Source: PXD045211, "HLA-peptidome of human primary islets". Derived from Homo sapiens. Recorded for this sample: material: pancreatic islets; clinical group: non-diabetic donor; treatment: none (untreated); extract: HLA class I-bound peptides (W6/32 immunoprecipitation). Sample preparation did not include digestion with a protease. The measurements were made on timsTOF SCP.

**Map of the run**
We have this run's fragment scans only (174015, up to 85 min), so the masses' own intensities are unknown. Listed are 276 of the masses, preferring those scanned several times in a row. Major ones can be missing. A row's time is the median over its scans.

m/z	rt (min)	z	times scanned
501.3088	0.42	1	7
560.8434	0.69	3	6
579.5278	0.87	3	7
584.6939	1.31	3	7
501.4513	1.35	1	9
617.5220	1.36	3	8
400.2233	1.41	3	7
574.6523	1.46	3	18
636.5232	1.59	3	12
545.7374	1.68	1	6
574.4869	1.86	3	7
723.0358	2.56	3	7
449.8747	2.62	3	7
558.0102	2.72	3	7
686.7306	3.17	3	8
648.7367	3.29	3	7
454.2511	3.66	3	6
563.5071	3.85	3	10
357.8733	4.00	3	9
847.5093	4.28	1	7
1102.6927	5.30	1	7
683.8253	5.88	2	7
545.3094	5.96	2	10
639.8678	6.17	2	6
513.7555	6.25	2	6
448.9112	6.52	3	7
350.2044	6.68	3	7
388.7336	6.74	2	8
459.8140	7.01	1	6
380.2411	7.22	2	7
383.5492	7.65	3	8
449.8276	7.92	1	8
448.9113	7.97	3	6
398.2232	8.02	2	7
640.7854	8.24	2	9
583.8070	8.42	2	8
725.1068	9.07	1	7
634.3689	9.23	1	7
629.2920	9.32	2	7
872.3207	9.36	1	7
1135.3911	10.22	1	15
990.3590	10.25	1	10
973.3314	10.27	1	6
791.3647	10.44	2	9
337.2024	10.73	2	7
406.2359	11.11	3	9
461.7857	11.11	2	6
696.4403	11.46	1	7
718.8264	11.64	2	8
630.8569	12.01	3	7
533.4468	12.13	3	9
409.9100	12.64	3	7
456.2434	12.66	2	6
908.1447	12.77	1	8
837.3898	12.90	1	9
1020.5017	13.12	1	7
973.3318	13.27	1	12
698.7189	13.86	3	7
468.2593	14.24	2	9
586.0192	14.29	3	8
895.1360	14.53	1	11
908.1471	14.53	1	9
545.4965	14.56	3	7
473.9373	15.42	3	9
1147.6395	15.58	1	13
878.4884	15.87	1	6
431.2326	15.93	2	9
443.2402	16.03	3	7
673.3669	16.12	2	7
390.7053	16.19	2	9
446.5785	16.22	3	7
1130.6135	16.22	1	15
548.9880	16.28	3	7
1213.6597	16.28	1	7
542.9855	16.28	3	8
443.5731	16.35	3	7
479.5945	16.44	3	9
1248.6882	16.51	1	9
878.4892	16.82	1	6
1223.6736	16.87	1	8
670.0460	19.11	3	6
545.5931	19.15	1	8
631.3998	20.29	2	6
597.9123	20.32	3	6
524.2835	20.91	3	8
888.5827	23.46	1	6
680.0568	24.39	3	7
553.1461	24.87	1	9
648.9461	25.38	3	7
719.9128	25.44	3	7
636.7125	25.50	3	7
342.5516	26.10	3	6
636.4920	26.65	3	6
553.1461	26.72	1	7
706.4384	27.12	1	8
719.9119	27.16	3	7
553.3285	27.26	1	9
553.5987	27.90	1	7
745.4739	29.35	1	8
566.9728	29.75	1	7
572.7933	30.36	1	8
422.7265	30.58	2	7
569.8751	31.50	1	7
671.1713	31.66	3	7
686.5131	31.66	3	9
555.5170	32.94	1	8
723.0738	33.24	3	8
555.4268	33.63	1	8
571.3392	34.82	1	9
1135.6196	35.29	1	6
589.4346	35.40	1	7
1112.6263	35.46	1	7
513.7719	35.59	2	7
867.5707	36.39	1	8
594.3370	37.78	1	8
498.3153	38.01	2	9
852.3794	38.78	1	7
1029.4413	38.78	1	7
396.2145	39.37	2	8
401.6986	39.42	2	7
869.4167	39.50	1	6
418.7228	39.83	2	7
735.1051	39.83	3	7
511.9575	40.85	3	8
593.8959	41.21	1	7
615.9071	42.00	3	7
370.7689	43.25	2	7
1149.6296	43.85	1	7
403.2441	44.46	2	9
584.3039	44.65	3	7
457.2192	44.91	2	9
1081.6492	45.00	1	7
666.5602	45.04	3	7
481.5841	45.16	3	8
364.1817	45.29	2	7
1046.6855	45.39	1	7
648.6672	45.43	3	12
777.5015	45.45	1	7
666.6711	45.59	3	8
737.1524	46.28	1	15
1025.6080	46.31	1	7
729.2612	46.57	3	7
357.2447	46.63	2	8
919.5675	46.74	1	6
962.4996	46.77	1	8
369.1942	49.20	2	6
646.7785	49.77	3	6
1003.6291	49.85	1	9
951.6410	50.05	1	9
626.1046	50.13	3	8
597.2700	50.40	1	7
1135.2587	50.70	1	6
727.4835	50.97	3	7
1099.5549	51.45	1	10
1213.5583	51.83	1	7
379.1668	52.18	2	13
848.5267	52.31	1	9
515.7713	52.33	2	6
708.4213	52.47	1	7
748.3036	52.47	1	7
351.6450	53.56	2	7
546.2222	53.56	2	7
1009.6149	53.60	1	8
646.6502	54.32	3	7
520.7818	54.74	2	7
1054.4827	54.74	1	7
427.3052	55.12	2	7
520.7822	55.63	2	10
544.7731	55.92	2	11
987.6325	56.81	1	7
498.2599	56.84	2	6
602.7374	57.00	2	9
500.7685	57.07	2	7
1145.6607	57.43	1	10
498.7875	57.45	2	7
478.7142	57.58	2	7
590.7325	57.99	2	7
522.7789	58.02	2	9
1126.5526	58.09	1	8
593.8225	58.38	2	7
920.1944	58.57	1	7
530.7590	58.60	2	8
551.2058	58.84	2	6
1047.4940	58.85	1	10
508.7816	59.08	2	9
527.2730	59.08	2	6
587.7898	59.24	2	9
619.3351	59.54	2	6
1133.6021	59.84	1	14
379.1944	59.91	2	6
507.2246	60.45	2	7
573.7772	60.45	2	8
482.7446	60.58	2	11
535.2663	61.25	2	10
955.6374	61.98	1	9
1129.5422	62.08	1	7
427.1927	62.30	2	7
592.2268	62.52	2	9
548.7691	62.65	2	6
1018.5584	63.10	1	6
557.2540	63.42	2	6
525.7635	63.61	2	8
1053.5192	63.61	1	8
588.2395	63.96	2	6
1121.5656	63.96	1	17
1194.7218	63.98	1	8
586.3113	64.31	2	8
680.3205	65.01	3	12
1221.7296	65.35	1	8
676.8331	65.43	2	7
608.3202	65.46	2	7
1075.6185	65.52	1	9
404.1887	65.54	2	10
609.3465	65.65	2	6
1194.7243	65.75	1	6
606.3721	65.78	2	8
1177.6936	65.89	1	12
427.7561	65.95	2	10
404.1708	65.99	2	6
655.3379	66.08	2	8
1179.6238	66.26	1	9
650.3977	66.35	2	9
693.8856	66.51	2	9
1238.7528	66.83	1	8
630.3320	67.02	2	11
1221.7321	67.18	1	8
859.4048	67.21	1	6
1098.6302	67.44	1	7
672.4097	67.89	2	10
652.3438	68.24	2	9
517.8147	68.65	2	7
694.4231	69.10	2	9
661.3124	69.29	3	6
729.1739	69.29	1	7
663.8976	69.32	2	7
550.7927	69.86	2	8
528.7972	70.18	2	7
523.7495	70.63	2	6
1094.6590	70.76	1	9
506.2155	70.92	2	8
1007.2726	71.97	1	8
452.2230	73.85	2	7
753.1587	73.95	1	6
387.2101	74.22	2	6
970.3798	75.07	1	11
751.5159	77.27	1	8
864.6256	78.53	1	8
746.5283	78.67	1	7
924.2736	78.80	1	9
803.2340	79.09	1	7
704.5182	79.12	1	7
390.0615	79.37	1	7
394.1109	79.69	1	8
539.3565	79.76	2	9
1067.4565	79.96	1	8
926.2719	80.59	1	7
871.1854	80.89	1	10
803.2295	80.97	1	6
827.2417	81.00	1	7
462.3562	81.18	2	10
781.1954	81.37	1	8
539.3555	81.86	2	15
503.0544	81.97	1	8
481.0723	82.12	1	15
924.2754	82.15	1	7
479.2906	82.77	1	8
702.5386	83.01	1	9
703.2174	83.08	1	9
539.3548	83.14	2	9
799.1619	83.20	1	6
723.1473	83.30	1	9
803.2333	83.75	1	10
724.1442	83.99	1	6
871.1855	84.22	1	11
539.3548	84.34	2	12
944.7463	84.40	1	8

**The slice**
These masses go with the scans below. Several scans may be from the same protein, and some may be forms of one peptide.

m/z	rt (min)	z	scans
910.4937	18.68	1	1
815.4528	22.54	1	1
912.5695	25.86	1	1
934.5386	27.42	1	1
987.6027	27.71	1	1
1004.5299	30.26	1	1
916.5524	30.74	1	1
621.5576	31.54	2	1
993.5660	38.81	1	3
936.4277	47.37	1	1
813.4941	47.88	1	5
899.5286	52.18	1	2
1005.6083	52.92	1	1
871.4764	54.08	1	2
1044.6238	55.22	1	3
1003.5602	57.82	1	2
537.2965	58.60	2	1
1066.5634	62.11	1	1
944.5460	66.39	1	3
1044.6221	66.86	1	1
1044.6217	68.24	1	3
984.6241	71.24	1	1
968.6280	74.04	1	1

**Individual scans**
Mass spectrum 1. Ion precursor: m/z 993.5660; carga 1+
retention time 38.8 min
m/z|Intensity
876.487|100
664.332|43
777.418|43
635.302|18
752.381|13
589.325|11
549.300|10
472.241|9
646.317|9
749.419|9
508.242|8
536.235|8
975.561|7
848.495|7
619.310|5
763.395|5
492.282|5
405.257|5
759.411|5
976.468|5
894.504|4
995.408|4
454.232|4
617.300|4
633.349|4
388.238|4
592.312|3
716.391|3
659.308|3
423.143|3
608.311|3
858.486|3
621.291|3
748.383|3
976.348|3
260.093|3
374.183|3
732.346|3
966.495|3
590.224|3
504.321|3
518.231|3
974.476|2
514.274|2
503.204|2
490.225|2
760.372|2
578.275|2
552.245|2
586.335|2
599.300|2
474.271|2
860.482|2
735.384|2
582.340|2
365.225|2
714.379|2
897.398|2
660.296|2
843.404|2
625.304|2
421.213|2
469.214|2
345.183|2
Potential peptides: {"KIYSGDLVV": 0.99}
Protein: Phosphoinositide 3-kinase adapter protein 1 (PIK3AP1, Q6ZUJ8)
Fragment ions: int SGD at 260.093; b3 at 405.257; int IYSG at 421.213; b4-H2O at 474.271; b4 at 492.282; b5 at 549.300; y6 at 589.325; b6-H2O at 646.317; b6 at 664.332; a7 at 749.419; y7 at 752.381; b7-H2O at 759.411; b7-NH3 at 760.372; b7 at 777.418; a8 at 848.495; b8-H2O at 858.486; b8 at 876.487; precursor-H2O at 975.561

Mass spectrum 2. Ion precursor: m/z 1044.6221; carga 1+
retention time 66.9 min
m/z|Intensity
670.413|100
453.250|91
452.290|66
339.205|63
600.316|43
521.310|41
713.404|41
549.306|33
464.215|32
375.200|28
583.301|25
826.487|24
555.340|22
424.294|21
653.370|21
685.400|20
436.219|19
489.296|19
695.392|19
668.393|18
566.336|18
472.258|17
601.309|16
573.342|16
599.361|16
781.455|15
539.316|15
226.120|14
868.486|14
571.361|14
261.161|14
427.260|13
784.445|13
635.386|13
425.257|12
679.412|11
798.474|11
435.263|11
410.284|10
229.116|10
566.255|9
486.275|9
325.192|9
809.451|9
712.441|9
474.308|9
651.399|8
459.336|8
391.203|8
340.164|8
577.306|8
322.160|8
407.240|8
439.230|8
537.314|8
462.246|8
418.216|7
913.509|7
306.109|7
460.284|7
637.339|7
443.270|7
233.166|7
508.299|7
Potential peptides: {"FINPQLLSI": 0.99}
Protein: ATP-binding cassette sub-family C member 3 (ABCC3, O15438)
Fragment ions: a2 at 233.166; b2 at 261.161; int INP at 325.192; int PQL at 339.205; int NPQ at 340.164; b3 at 375.200; int PQLL at 452.290; int INPQ at 453.250; b4 at 472.258; int PQLLS at 539.316; y5-H2O at 555.340; y5 at 573.342; b5-NH3 at 583.301; b5 at 600.316; b5 iso1 at 601.309; y6-NH3 at 653.370; y6 at 670.413; a6 at 685.400; b6-H2O at 695.392; b6 at 713.404; y7 at 784.445; b7-NH3 at 809.451; b7 at 826.487; b8 at 913.509

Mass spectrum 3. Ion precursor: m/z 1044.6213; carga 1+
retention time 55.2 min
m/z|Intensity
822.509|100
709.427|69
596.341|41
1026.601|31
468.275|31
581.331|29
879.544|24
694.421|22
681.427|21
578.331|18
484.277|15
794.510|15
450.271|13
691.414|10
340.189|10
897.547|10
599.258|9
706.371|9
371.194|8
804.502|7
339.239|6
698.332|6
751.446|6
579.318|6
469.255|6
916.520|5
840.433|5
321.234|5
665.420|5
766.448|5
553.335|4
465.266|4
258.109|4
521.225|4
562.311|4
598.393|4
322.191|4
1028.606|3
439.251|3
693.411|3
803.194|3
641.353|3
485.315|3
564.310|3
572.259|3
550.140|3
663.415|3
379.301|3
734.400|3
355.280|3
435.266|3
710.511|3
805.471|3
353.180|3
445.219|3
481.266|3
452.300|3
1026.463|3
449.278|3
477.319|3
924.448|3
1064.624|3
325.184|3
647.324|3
Potential peptides: {"KPIEQLLGF": 0.99}
Protein: Anaphase-promoting complex subunit 16 (ANAPC16, Q96DE5)
Fragment ions: int EQ at 258.109; b3 at 339.239; int PIE at 340.189; int IEQ-H2O at 353.180; int IEQ at 371.194; y4 at 449.278; b4-H2O at 450.271; b4 at 468.275; int IEQL at 484.277; b5-H2O at 578.331; b5-NH3 at 579.318; int PIEQL at 581.331; b5 at 596.341; a6 at 681.427; b6-H2O at 691.414; int PIEQLL at 694.421; y6 at 706.371; b6 at 709.427; a7 at 794.510; b7-H2O at 804.502; b7-NH3 at 805.471; b7 at 822.509; b8 at 879.544; y8 at 916.520; precursor-H2O at 1026.601

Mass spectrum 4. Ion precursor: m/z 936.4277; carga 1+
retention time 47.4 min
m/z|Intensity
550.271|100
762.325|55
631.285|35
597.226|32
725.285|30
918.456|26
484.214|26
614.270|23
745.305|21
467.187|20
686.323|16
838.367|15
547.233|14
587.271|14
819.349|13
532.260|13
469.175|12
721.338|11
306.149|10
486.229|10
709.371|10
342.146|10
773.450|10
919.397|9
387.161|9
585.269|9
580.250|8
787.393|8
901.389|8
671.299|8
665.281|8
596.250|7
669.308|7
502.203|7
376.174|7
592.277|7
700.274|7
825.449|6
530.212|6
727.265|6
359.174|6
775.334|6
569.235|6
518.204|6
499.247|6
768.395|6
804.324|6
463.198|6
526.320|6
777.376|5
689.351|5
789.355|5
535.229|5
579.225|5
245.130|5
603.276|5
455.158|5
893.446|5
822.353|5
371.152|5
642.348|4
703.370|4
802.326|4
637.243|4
Potential peptides: {"SQGNPFMGV": 0.99}
Protein: Chromodomain-helicase-DNA-binding protein 8 (CHD8, Q9HCK8)
Fragment ions: int PF at 245.130; y3 at 306.149; a4 at 359.174; int PFM at 376.174; b4 at 387.161; b5-NH3 at 467.187; b5 at 484.214; y5 at 550.271; b6 at 631.285; y7 at 721.338; b7-NH3 at 745.305; b7 at 762.325; b8-NH3 at 802.326; b8 at 819.349; precursor-NH3 at 919.397

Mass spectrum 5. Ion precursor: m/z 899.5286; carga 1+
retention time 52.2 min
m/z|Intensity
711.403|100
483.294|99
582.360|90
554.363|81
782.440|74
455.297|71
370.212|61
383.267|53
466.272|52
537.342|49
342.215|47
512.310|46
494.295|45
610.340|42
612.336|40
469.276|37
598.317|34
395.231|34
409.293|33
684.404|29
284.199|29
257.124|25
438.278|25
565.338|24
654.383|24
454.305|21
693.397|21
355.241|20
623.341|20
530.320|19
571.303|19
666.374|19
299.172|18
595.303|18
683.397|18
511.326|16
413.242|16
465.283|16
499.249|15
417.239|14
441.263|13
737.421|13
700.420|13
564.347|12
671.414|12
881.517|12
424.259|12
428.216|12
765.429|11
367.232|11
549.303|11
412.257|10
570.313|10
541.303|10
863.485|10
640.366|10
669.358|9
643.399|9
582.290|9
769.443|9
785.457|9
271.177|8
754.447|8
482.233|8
Potential peptides: {"AQGLLVEAV": 0.98}
Protein: Proteasome subunit beta type-10 (PSMB10, P40306)
Fragment ions: b3 at 257.124; int GLL at 284.199; int QGL at 299.172; a4 at 342.215; b4 at 370.212; int GLLV at 383.267; int QGLL at 412.257; int LVEA at 413.242; y4 at 417.239; a5 at 455.297; b5-H2O at 465.283; b5-NH3 at 466.272; b5 at 483.294; y5-H2O at 512.310; y5 at 530.320; a6 at 554.363; b6-H2O at 564.347; b6-NH3 at 565.338; b6 at 582.360; y6 at 643.399; b7-H2O at 693.397; y7 at 700.420; b7 at 711.403; a8 at 754.447; b8-NH3 at 765.429; b8 at 782.440; precursor-H2O at 881.517

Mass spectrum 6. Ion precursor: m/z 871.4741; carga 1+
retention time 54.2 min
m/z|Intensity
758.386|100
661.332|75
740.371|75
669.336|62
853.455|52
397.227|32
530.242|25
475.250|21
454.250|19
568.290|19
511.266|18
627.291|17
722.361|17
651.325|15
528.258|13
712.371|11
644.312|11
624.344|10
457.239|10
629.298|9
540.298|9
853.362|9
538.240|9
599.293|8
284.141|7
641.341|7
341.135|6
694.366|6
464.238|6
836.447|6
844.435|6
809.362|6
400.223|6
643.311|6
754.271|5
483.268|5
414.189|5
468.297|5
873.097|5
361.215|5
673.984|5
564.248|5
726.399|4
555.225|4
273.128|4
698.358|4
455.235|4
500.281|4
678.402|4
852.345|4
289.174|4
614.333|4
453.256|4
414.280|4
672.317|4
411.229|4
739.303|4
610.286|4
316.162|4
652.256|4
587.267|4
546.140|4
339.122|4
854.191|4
Potential peptides: {"LPWGGGTAL": 0.99}
Protein: Vesicle transport protein SFT2C (SFT2D3, Q587I9)
Fragment ions: int PW at 284.141; y4 at 361.215; b3 at 397.227; y5-H2O at 400.223; b4 at 454.250; y6-H2O at 457.239; y6 at 475.250; a5 at 483.268; b5 at 511.266; a6 at 540.298; b6 at 568.290; a7 at 641.341; y7-H2O at 643.311; b7-H2O at 651.325; y7 at 661.332; b7 at 669.336; a8 at 712.371; b8-H2O at 722.361; b8 at 740.371; y8 at 758.386; precursor-H2O at 853.455

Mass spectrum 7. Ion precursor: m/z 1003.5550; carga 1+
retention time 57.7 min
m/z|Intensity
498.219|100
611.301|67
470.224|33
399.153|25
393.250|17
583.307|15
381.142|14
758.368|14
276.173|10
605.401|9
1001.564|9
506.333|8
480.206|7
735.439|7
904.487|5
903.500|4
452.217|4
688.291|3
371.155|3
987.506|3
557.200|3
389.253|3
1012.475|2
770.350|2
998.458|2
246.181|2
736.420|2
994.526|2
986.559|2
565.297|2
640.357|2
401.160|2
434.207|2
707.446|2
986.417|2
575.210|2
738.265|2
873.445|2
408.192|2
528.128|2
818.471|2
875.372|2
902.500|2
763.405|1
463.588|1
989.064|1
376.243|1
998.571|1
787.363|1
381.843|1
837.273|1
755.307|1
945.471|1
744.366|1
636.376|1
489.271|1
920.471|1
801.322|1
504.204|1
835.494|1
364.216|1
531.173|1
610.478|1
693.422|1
Potential peptides: {"(pyro)-QGTEVIFKV": 0.99}
Protein: TBC1 domain family member 1 (TBC1D1, Q86TI0) (or a close relative)
Fragment ions: y2 at 246.181; int FK at 276.173; a4 at 371.155; b4-H2O at 381.142; int IFK at 389.253; y3 at 393.250; b4 at 399.153; a5 at 470.224; b5-H2O at 480.206; int EVIF at 489.271; b5 at 498.219; y4 at 506.333; a6 at 583.307; y5 at 605.401; b6 at 611.301; b7 at 758.368; y7-NH3 at 818.471; y7 at 835.494

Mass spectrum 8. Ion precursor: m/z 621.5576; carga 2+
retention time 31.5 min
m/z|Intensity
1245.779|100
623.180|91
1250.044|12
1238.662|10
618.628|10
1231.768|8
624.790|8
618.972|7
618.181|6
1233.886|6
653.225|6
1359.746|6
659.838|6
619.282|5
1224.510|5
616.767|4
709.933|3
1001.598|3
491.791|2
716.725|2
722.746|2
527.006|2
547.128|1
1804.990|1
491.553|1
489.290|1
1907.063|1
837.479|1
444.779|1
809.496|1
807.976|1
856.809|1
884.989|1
Potential peptides: unknown

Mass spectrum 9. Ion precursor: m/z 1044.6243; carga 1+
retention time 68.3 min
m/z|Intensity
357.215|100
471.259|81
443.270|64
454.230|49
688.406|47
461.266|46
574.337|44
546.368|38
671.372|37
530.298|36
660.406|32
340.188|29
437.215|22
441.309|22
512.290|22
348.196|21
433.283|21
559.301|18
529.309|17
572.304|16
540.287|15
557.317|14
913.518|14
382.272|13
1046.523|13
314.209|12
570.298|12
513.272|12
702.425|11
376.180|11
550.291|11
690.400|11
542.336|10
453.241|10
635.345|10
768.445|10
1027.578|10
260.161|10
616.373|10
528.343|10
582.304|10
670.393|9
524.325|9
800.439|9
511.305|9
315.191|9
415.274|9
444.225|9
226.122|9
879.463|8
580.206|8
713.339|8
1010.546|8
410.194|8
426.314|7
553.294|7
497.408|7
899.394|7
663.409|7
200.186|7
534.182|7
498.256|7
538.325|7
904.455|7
Potential peptides: {"LLSFINPQL": 0.99}
Protein: ATP-binding cassette sub-family C member 3 (ABCC3, O15438)
Fragment ions: int PQ at 226.122; y2 at 260.161; b3 at 314.209; int LSF at 348.196; y3 at 357.215; b4-H2O at 443.270; y4-H2O at 453.241; y4-NH3 at 454.230; y4 at 471.259; a6 at 660.406; b6-H2O at 670.393; b6 at 688.406; y7-H2O at 800.439; b8 at 913.518; precursor-NH3 at 1027.578

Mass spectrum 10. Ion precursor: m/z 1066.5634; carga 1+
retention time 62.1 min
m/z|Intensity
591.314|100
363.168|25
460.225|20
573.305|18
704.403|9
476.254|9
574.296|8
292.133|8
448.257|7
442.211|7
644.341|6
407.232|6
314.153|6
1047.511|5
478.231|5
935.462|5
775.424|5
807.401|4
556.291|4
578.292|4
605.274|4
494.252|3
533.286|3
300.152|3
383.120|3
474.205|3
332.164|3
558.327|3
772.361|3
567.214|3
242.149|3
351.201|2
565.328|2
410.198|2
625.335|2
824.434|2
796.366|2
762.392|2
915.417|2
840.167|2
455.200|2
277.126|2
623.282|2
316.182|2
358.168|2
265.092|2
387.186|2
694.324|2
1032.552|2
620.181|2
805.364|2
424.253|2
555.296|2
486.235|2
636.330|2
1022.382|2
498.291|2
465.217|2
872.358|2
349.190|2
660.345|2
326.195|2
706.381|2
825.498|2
Potential peptides: {"YQALPSFQI": 0.99}
Protein: Zinc finger protein 395 (ZNF395, Q9H8N7)
Fragment ions: y2-H2O at 242.149; b2 at 292.133; int PSF-H2O at 314.153; int PSF at 332.164; b3 at 363.168; y3 at 407.232; a4 at 448.257; int PSFQ at 460.225; b4 at 476.254; y4 at 494.252; b5-H2O at 555.296; b5-NH3 at 556.291; b5 at 573.305; y5-NH3 at 574.296; y5 at 591.314; b6 at 660.345; y6 at 704.403; y7 at 775.424; b7 at 807.401; b8 at 935.462

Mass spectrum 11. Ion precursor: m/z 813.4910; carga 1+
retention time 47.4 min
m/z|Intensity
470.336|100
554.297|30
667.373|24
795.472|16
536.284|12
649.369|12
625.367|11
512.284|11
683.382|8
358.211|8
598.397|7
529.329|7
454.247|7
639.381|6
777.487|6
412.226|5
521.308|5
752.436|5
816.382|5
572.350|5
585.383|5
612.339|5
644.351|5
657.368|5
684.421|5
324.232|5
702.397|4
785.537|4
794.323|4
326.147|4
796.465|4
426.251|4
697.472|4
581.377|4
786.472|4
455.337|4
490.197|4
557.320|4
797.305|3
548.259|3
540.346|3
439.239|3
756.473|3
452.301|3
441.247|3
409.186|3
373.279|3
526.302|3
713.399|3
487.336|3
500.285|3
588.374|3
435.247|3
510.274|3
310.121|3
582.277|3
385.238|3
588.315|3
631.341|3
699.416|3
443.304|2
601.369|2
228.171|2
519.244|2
Potential peptides: {"GGTQPLLK": 0.95}
Protein: Transmembrane protein 234 (TMEM234, Q8WY98)
Fragment ions: int PLL at 324.232; b4-H2O at 326.147; y3 at 373.279; y4 at 470.336; a6 at 526.302; b6-H2O at 536.284; b6 at 554.297; y5-NH3 at 581.377; y5 at 598.397; a7 at 639.381; b7-H2O at 649.369; b7 at 667.373; y6 at 699.416; y7 at 756.473; precursor-H2O at 795.472; precursor-NH3 at 796.465

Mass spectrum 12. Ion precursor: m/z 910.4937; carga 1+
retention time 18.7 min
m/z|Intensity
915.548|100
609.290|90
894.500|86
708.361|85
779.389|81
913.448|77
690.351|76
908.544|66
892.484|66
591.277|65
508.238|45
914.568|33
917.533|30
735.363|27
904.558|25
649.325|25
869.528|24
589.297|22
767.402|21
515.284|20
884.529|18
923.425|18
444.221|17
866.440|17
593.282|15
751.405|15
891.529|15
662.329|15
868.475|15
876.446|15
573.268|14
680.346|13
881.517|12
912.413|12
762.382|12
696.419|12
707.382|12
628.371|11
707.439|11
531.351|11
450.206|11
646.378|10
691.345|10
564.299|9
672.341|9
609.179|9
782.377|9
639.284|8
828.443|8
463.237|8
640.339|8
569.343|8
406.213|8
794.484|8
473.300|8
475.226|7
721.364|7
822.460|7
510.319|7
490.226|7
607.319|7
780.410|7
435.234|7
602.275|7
Potential peptides: {"TYDKTVAL": 0.99}
Protein: 26S proteasome non-ATPase regulatory subunit 6 (PSMD6, Q15008)
Fragment ions: b4-H2O at 490.226; b4 at 508.238; y5 at 531.351; b5-H2O at 591.277; b5 at 609.290; y6-H2O at 628.371; y6 at 646.378; b6-H2O at 690.351; b6-NH3 at 691.345; b6 at 708.361; a7 at 751.405; b7-NH3 at 762.382; b7 at 779.389; precursor-H2O at 892.484

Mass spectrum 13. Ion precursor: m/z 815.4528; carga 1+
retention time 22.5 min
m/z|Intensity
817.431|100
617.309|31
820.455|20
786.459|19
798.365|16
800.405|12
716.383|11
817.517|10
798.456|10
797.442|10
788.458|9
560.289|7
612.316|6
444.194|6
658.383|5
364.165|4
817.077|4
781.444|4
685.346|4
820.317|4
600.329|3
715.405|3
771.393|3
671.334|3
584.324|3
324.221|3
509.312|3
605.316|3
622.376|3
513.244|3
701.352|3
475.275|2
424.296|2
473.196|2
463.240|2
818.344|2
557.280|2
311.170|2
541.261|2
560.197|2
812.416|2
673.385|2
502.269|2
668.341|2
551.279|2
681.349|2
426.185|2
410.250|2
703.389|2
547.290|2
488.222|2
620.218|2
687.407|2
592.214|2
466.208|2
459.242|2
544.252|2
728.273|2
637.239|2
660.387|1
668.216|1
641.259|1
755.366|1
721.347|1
Potential peptides: {"VVGPVGCGK": 0.99}
Protein: ATP-binding cassette sub-family C member 3 (ABCC3, O15438)
Fragment ions: y4 at 364.165; y5 at 463.240; b6 at 509.312; y6 at 560.289; a7 at 584.324; b7 at 612.316; y7 at 617.309; y8 at 716.383; precursor-H2O at 797.442; precursor-H2O iso1 at 798.456

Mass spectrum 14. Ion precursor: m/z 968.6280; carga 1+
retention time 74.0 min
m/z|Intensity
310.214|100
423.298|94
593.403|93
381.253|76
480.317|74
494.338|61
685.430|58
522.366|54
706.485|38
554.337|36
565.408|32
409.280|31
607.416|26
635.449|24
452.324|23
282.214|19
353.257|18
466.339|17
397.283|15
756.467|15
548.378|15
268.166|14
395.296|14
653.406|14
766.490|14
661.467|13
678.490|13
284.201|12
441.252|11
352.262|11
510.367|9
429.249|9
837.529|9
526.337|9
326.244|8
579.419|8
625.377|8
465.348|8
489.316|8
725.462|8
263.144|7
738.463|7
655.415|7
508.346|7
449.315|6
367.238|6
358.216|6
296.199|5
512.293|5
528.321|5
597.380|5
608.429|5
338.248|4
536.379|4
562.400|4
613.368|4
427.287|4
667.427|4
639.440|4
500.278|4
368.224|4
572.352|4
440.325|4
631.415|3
Potential peptides: {"VLAPVILML": 0.99}
Protein: ATP-binding cassette sub-family C member 3 (ABCC3, O15438)
Fragment ions: y2 at 263.144; int APV at 268.166; b3 at 284.201; int PVI at 310.214; int VIL at 326.244; a4 at 353.257; y3-H2O at 358.216; b4 at 381.253; int PVIL at 423.298; a5 at 452.324; b5 at 480.317; y4 at 489.316; int PVILM at 554.337; a6 at 565.408; b6 at 593.403; a7 at 678.490; y6 at 685.430; b7 at 706.485; y7 at 756.467; b8 at 837.529

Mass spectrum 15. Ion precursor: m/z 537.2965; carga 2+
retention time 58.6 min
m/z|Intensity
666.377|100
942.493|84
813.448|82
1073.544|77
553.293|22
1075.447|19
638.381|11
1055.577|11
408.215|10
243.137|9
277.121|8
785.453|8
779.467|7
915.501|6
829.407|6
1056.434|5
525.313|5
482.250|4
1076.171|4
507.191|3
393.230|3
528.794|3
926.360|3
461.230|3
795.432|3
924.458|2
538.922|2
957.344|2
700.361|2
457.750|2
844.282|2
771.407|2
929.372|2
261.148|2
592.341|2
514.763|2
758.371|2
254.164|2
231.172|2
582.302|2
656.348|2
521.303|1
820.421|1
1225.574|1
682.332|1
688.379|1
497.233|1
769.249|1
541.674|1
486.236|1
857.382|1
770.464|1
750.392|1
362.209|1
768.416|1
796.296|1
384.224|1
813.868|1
Potential peptides: {"RPPMAIFEL": 0.95}
Protein: Dual specificity mitogen-activated protein kinase kinase 1 (MAP2K1, Q02750)
Fragment ions: y2-H2O at 243.137; b2 at 254.164; y2 at 261.148; int FE at 277.121; y3 at 408.215; b4 at 482.250; y4 at 521.303; precursor-NH3++ at 528.794; b5 at 553.293; y5 at 592.341; a6 at 638.381; b6 at 666.377; a7 at 785.453; b7-H2O at 795.432; b7 at 813.448; y7 at 820.421; b8-H2O at 924.458; b8 at 942.493

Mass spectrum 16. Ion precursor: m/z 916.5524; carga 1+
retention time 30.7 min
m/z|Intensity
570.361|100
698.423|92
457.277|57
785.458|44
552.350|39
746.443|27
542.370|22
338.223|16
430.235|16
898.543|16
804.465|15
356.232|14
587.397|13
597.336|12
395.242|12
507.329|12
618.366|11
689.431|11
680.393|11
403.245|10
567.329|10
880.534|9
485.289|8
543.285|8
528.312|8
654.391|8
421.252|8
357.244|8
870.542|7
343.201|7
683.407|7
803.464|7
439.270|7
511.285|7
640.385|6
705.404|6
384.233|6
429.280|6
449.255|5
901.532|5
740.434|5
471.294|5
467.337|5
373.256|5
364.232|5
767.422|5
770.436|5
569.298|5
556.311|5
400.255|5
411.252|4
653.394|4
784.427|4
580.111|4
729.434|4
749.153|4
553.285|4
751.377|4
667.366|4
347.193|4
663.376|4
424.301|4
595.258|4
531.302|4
Potential peptides: {"GLGKTIQSI": 0.65, "GLGKTLQSI": 0.35}
I/L variants: identical fragment masses.
Protein: Chromodomain-helicase-DNA-binding protein 8 (CHD8, Q9HCK8) (or a close relative)
Fragment ions, assuming the first: b4-H2O at 338.223; int TIQ at 343.201; y3 at 347.193; b4 at 356.232; int LGKT at 400.255; a5 at 429.280; int TIQS at 430.235; b5-H2O at 439.270; b5 at 457.277; int KTIQ at 471.294; a6 at 542.370; b6-H2O at 552.350; b6 at 570.361; y6 at 689.431; b7 at 698.423; y7-NH3 at 729.434; y7 at 746.443; b8 at 785.458; precursor-H2O at 898.543

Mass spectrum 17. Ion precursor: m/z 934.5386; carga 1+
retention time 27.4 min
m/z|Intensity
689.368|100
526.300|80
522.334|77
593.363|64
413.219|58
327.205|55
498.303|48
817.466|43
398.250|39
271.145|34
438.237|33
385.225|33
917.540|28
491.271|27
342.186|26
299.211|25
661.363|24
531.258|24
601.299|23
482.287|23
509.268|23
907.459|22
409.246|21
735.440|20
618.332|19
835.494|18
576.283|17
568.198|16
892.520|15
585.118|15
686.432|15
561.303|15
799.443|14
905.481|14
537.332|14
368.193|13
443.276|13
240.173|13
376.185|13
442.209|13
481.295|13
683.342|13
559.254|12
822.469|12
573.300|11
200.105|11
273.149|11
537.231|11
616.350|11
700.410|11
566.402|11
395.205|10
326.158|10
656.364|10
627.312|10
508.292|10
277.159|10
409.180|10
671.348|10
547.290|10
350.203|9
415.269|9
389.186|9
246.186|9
Potential peptides: {"AQAAALYKV": 0.99}
Protein: Macrophage-capping protein (CAPG, P40121)
Fragment ions: b2 at 200.105; y2 at 246.186; b3 at 271.145; int LY at 277.159; int AAAL at 327.205; b4 at 342.186; a5 at 385.225; b5-H2O at 395.205; y3 at 409.246; b5 at 413.219; a6 at 498.303; b6-H2O at 508.292; b6-NH3 at 509.268; y4 at 522.334; b6 at 526.300; y5 at 593.363; b7-H2O at 671.348; b7 at 689.368; y7 at 735.440; b8-H2O at 799.443; b8 at 817.466; precursor-NH3 at 917.540

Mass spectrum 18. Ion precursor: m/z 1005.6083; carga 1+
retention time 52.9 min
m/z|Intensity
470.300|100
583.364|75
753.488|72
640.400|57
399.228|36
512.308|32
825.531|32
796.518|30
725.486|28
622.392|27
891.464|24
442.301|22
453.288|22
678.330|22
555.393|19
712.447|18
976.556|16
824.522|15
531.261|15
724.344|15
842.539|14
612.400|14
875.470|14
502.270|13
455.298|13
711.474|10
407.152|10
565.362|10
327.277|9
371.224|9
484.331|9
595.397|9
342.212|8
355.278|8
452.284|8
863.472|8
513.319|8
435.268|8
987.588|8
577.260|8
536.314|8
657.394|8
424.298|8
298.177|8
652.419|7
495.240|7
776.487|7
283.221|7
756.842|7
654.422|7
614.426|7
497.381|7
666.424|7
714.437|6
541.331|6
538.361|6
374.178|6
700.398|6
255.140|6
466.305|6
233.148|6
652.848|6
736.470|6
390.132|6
Potential peptides: {"KILDIGLAY": 0.95}
Protein: Vacuolar protein sorting-associated protein 41 homolog (VPS41, P49754)
Fragment ions: a3 at 327.277; b3 at 355.278; int LDIG at 399.228; a4 at 442.301; b4-H2O at 452.284; b4-NH3 at 453.288; b4 at 470.300; y5 at 536.314; a5 at 555.393; b5-H2O at 565.362; b5 at 583.364; a6 at 612.400; b6-H2O at 622.392; b6 at 640.400; a7 at 725.486; b7-NH3 at 736.470; b7 at 753.488; b8 at 824.522; precursor-H2O at 987.588

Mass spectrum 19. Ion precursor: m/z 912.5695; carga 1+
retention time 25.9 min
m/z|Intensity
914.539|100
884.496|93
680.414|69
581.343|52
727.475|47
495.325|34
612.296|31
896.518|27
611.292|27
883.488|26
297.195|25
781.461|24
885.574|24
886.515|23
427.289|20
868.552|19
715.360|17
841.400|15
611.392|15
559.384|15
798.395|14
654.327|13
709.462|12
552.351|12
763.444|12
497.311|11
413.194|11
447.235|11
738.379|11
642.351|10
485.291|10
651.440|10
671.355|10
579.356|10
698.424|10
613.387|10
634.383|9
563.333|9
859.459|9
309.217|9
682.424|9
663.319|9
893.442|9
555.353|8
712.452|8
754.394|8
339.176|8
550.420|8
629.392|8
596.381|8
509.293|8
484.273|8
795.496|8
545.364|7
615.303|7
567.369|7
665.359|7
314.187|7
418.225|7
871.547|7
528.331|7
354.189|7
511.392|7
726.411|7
Potential peptides: {"GQPAKVVTI": 0.99}
Protein: Chromodomain-helicase-DNA-binding protein 8 (CHD8, Q9HCK8)
Fragment ions: int PAK at 297.195; int PAKVV at 495.325; y5 at 559.384; b6-H2O at 563.333; b6 at 581.343; int PAKVVT at 596.381; b7 at 680.414; y7-H2O at 709.462; y7 at 727.475; b8-H2O at 763.444; b8 at 781.461

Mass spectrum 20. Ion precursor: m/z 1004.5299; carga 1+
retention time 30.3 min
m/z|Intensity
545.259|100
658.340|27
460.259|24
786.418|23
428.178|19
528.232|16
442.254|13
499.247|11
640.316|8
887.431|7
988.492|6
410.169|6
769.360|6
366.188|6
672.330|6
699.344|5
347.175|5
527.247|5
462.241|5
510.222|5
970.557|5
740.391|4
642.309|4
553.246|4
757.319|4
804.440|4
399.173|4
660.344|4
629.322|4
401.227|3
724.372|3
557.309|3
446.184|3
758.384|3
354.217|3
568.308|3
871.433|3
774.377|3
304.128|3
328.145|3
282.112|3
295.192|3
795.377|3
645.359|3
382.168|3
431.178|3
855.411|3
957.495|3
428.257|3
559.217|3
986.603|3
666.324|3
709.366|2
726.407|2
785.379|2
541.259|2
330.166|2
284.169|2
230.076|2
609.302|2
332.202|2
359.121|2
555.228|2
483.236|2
Potential peptides: {"SMKLPDNTV": 0.90}
Protein: Ladinin-1 (LAD1, O00515)
Fragment ions: int DN at 230.076; b3 at 347.175; int PDNT at 428.178; y4-NH3 at 431.178; b4-H2O at 442.254; b4 at 460.259; y5-H2O at 527.247; y5-NH3 at 528.232; y5 at 545.259; b5 at 557.309; y6-H2O at 640.316; y6 at 658.340; b6 at 672.330; b7-NH3 at 769.360; y7 at 786.418; b8 at 887.431

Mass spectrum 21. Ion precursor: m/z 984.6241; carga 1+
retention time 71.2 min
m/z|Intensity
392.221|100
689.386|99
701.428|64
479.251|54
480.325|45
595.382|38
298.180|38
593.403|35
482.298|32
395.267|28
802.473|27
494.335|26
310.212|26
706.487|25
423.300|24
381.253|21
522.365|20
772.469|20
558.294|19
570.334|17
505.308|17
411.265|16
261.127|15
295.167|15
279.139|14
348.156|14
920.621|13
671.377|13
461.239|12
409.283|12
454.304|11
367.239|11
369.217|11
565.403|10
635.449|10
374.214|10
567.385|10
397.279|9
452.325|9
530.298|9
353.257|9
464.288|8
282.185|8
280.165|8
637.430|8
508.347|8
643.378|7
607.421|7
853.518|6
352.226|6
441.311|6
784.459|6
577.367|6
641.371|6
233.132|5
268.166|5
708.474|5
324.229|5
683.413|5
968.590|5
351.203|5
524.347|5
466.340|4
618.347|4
Against scan 14, the neutral mass is about 16.00 Da heavier. Recurring here: scan 14's b4, b5, b6 and b7. Shifted by that mass: scan 14's b8 to 853.518, y2 to 279.139, y4 to 505.308, y6 to 701.428, y7 to 772.469.
Potential peptides: {"VLAPVILM(ox)L": 0.99}
Protein: ATP-binding cassette sub-family C member 3 (ABCC3, O15438)
Fragment ions: y2-H2O at 261.127; int APV at 268.166; y2 at 279.139; int LAP at 282.185; int PVI at 310.212; a4 at 353.257; y3-H2O at 374.214; b4 at 381.253; y3 at 392.221; int PVIL at 423.300; y4-CH4SO at 441.311; a5 at 452.325; b5 at 480.325; y4 at 505.308; a6 at 565.403; int PVILM(ox) at 570.334; b6 at 593.403; y6-CH4SO at 637.430; y6 at 701.428; b7 at 706.487; y7-CH4SO at 708.474; y7 at 772.469; b8 at 853.518; precursor-CH4SO at 920.621

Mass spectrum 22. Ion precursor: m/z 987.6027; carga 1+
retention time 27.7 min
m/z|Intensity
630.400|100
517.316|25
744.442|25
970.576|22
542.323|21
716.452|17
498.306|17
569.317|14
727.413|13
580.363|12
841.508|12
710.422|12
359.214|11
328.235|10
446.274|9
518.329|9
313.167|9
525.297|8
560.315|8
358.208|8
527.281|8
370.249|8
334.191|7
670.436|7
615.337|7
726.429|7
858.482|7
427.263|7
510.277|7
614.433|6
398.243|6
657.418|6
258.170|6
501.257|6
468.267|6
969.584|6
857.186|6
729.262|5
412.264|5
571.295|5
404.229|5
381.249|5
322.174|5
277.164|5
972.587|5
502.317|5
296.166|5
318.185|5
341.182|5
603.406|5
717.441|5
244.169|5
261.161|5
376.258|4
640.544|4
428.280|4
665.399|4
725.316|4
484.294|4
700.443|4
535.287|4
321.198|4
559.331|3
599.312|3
Potential peptides: {"LFGKALNPK": 0.99}
Protein: ATP-binding cassette sub-family C member 3 (ABCC3, O15438)
Fragment ions: y2 at 244.169; b2 at 261.161; b3 at 318.185; y3 at 358.208; int GKAL at 370.249; int FGKA at 404.229; int KALN at 427.263; b4-H2O at 428.280; b4 at 446.274; b5 at 517.316; y5-NH3 at 525.297; y5 at 542.323; b6 at 630.400; y6 at 670.436; y7-NH3 at 710.422; a7 at 716.452; b7-H2O at 726.429; b7-NH3 at 727.413; b7 at 744.442; b8 at 841.508; precursor-H2O at 969.584; precursor-NH3 at 970.576

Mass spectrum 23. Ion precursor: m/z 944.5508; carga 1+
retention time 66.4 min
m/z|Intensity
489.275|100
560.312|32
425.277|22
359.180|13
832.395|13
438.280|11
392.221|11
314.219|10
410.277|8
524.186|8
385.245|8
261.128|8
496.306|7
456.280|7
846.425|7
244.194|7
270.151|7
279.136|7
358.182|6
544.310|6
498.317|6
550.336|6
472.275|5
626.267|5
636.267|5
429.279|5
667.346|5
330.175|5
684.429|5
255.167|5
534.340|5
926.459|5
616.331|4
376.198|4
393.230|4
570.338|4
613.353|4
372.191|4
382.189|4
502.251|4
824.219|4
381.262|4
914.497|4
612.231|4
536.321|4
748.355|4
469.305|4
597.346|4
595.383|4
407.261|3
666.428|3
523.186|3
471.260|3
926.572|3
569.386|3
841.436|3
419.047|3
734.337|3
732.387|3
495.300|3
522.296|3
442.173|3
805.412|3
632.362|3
Potential peptides: {"SLLAAPIM(ox)L": 0.75, "TVLAAPLLM(ox)": 0.15}
Different peptides fit this precursor.
Protein: Inositol-3-phosphate synthase 1 (ISYNA1, Q9NPH2), if the peptide is right
Fragment ions, assuming the first: y2-H2O at 261.128; y2 at 279.136; int PIM(ox) at 358.182; b4 at 385.245; y3 at 392.221; y3 iso1 at 393.230; y4-CH4SO at 425.277; b5-H2O at 438.280; b5 at 456.280; y4-H2O at 471.260; y4 at 489.275; y5-CH4SO at 496.306; y5 at 560.312; b7 at 666.428

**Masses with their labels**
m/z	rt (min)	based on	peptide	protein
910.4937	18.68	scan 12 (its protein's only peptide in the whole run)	TYDKTVAL	PSMD6 (rests on one peptide)
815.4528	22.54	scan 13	VVGPVGCGK	ABCC3
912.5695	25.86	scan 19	GQPAKVVTI	CHD8
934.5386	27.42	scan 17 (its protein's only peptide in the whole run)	AQAAALYKV	CAPG (rests on one peptide)
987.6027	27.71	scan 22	LFGKALNPK	ABCC3
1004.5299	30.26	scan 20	SMKLPDNTV	LAD1
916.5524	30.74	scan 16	GLGKTIQSI (I or L uncertain)	CHD8 (or a close relative)
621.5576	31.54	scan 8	unlabelled	-
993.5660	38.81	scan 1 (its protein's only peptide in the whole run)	KIYSGDLVV	PIK3AP1 (rests on one peptide)
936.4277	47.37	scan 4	SQGNPFMGV	CHD8
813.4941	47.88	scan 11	GGTQPLLK	TMEM234
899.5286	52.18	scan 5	AQGLLVEAV	PSMB10
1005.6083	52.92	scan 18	KILDIGLAY	VPS41
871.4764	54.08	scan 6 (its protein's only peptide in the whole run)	LPWGGGTAL	SFT2D3 (rests on one peptide)
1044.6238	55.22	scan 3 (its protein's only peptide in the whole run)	KPIEQLLGF	ANAPC16 (rests on one peptide)
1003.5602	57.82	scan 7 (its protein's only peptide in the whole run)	(pyro)-QGTEVIFKV	TBC1D1 (or a close relative) (rests on one peptide)
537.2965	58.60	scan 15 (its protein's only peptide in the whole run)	RPPMAIFEL	MAP2K1 (rests on one peptide)
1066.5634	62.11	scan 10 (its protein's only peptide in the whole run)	YQALPSFQI	ZNF395 (rests on one peptide)
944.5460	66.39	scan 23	SLLAAPIM(ox)L (uncertain)	ISYNA1, if the peptide is right
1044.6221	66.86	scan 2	FINPQLLSI	ABCC3
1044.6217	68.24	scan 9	LLSFINPQL	ABCC3
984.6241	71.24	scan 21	VLAPVILM(ox)L	ABCC3
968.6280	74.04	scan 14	VLAPVILML	ABCC3

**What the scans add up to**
- Scans 2, 9, 13, 14, 21 and 22: 5 peptides of ATP-binding cassette sub-family C member 3 (ABCC3, O15438). These scans cover residues 323-334, 659-667, 710-718 and 1082-1090 of its 1527 residues.
- Scans 4, 16 and 19: 3 peptides of Chromodomain-helicase-DNA-binding protein 8 (CHD8, Q9HCK8). These scans cover residues 130-138, 332-340 and 839-847 of its 2581 residues. 1 of the peptides could also come from a close relative.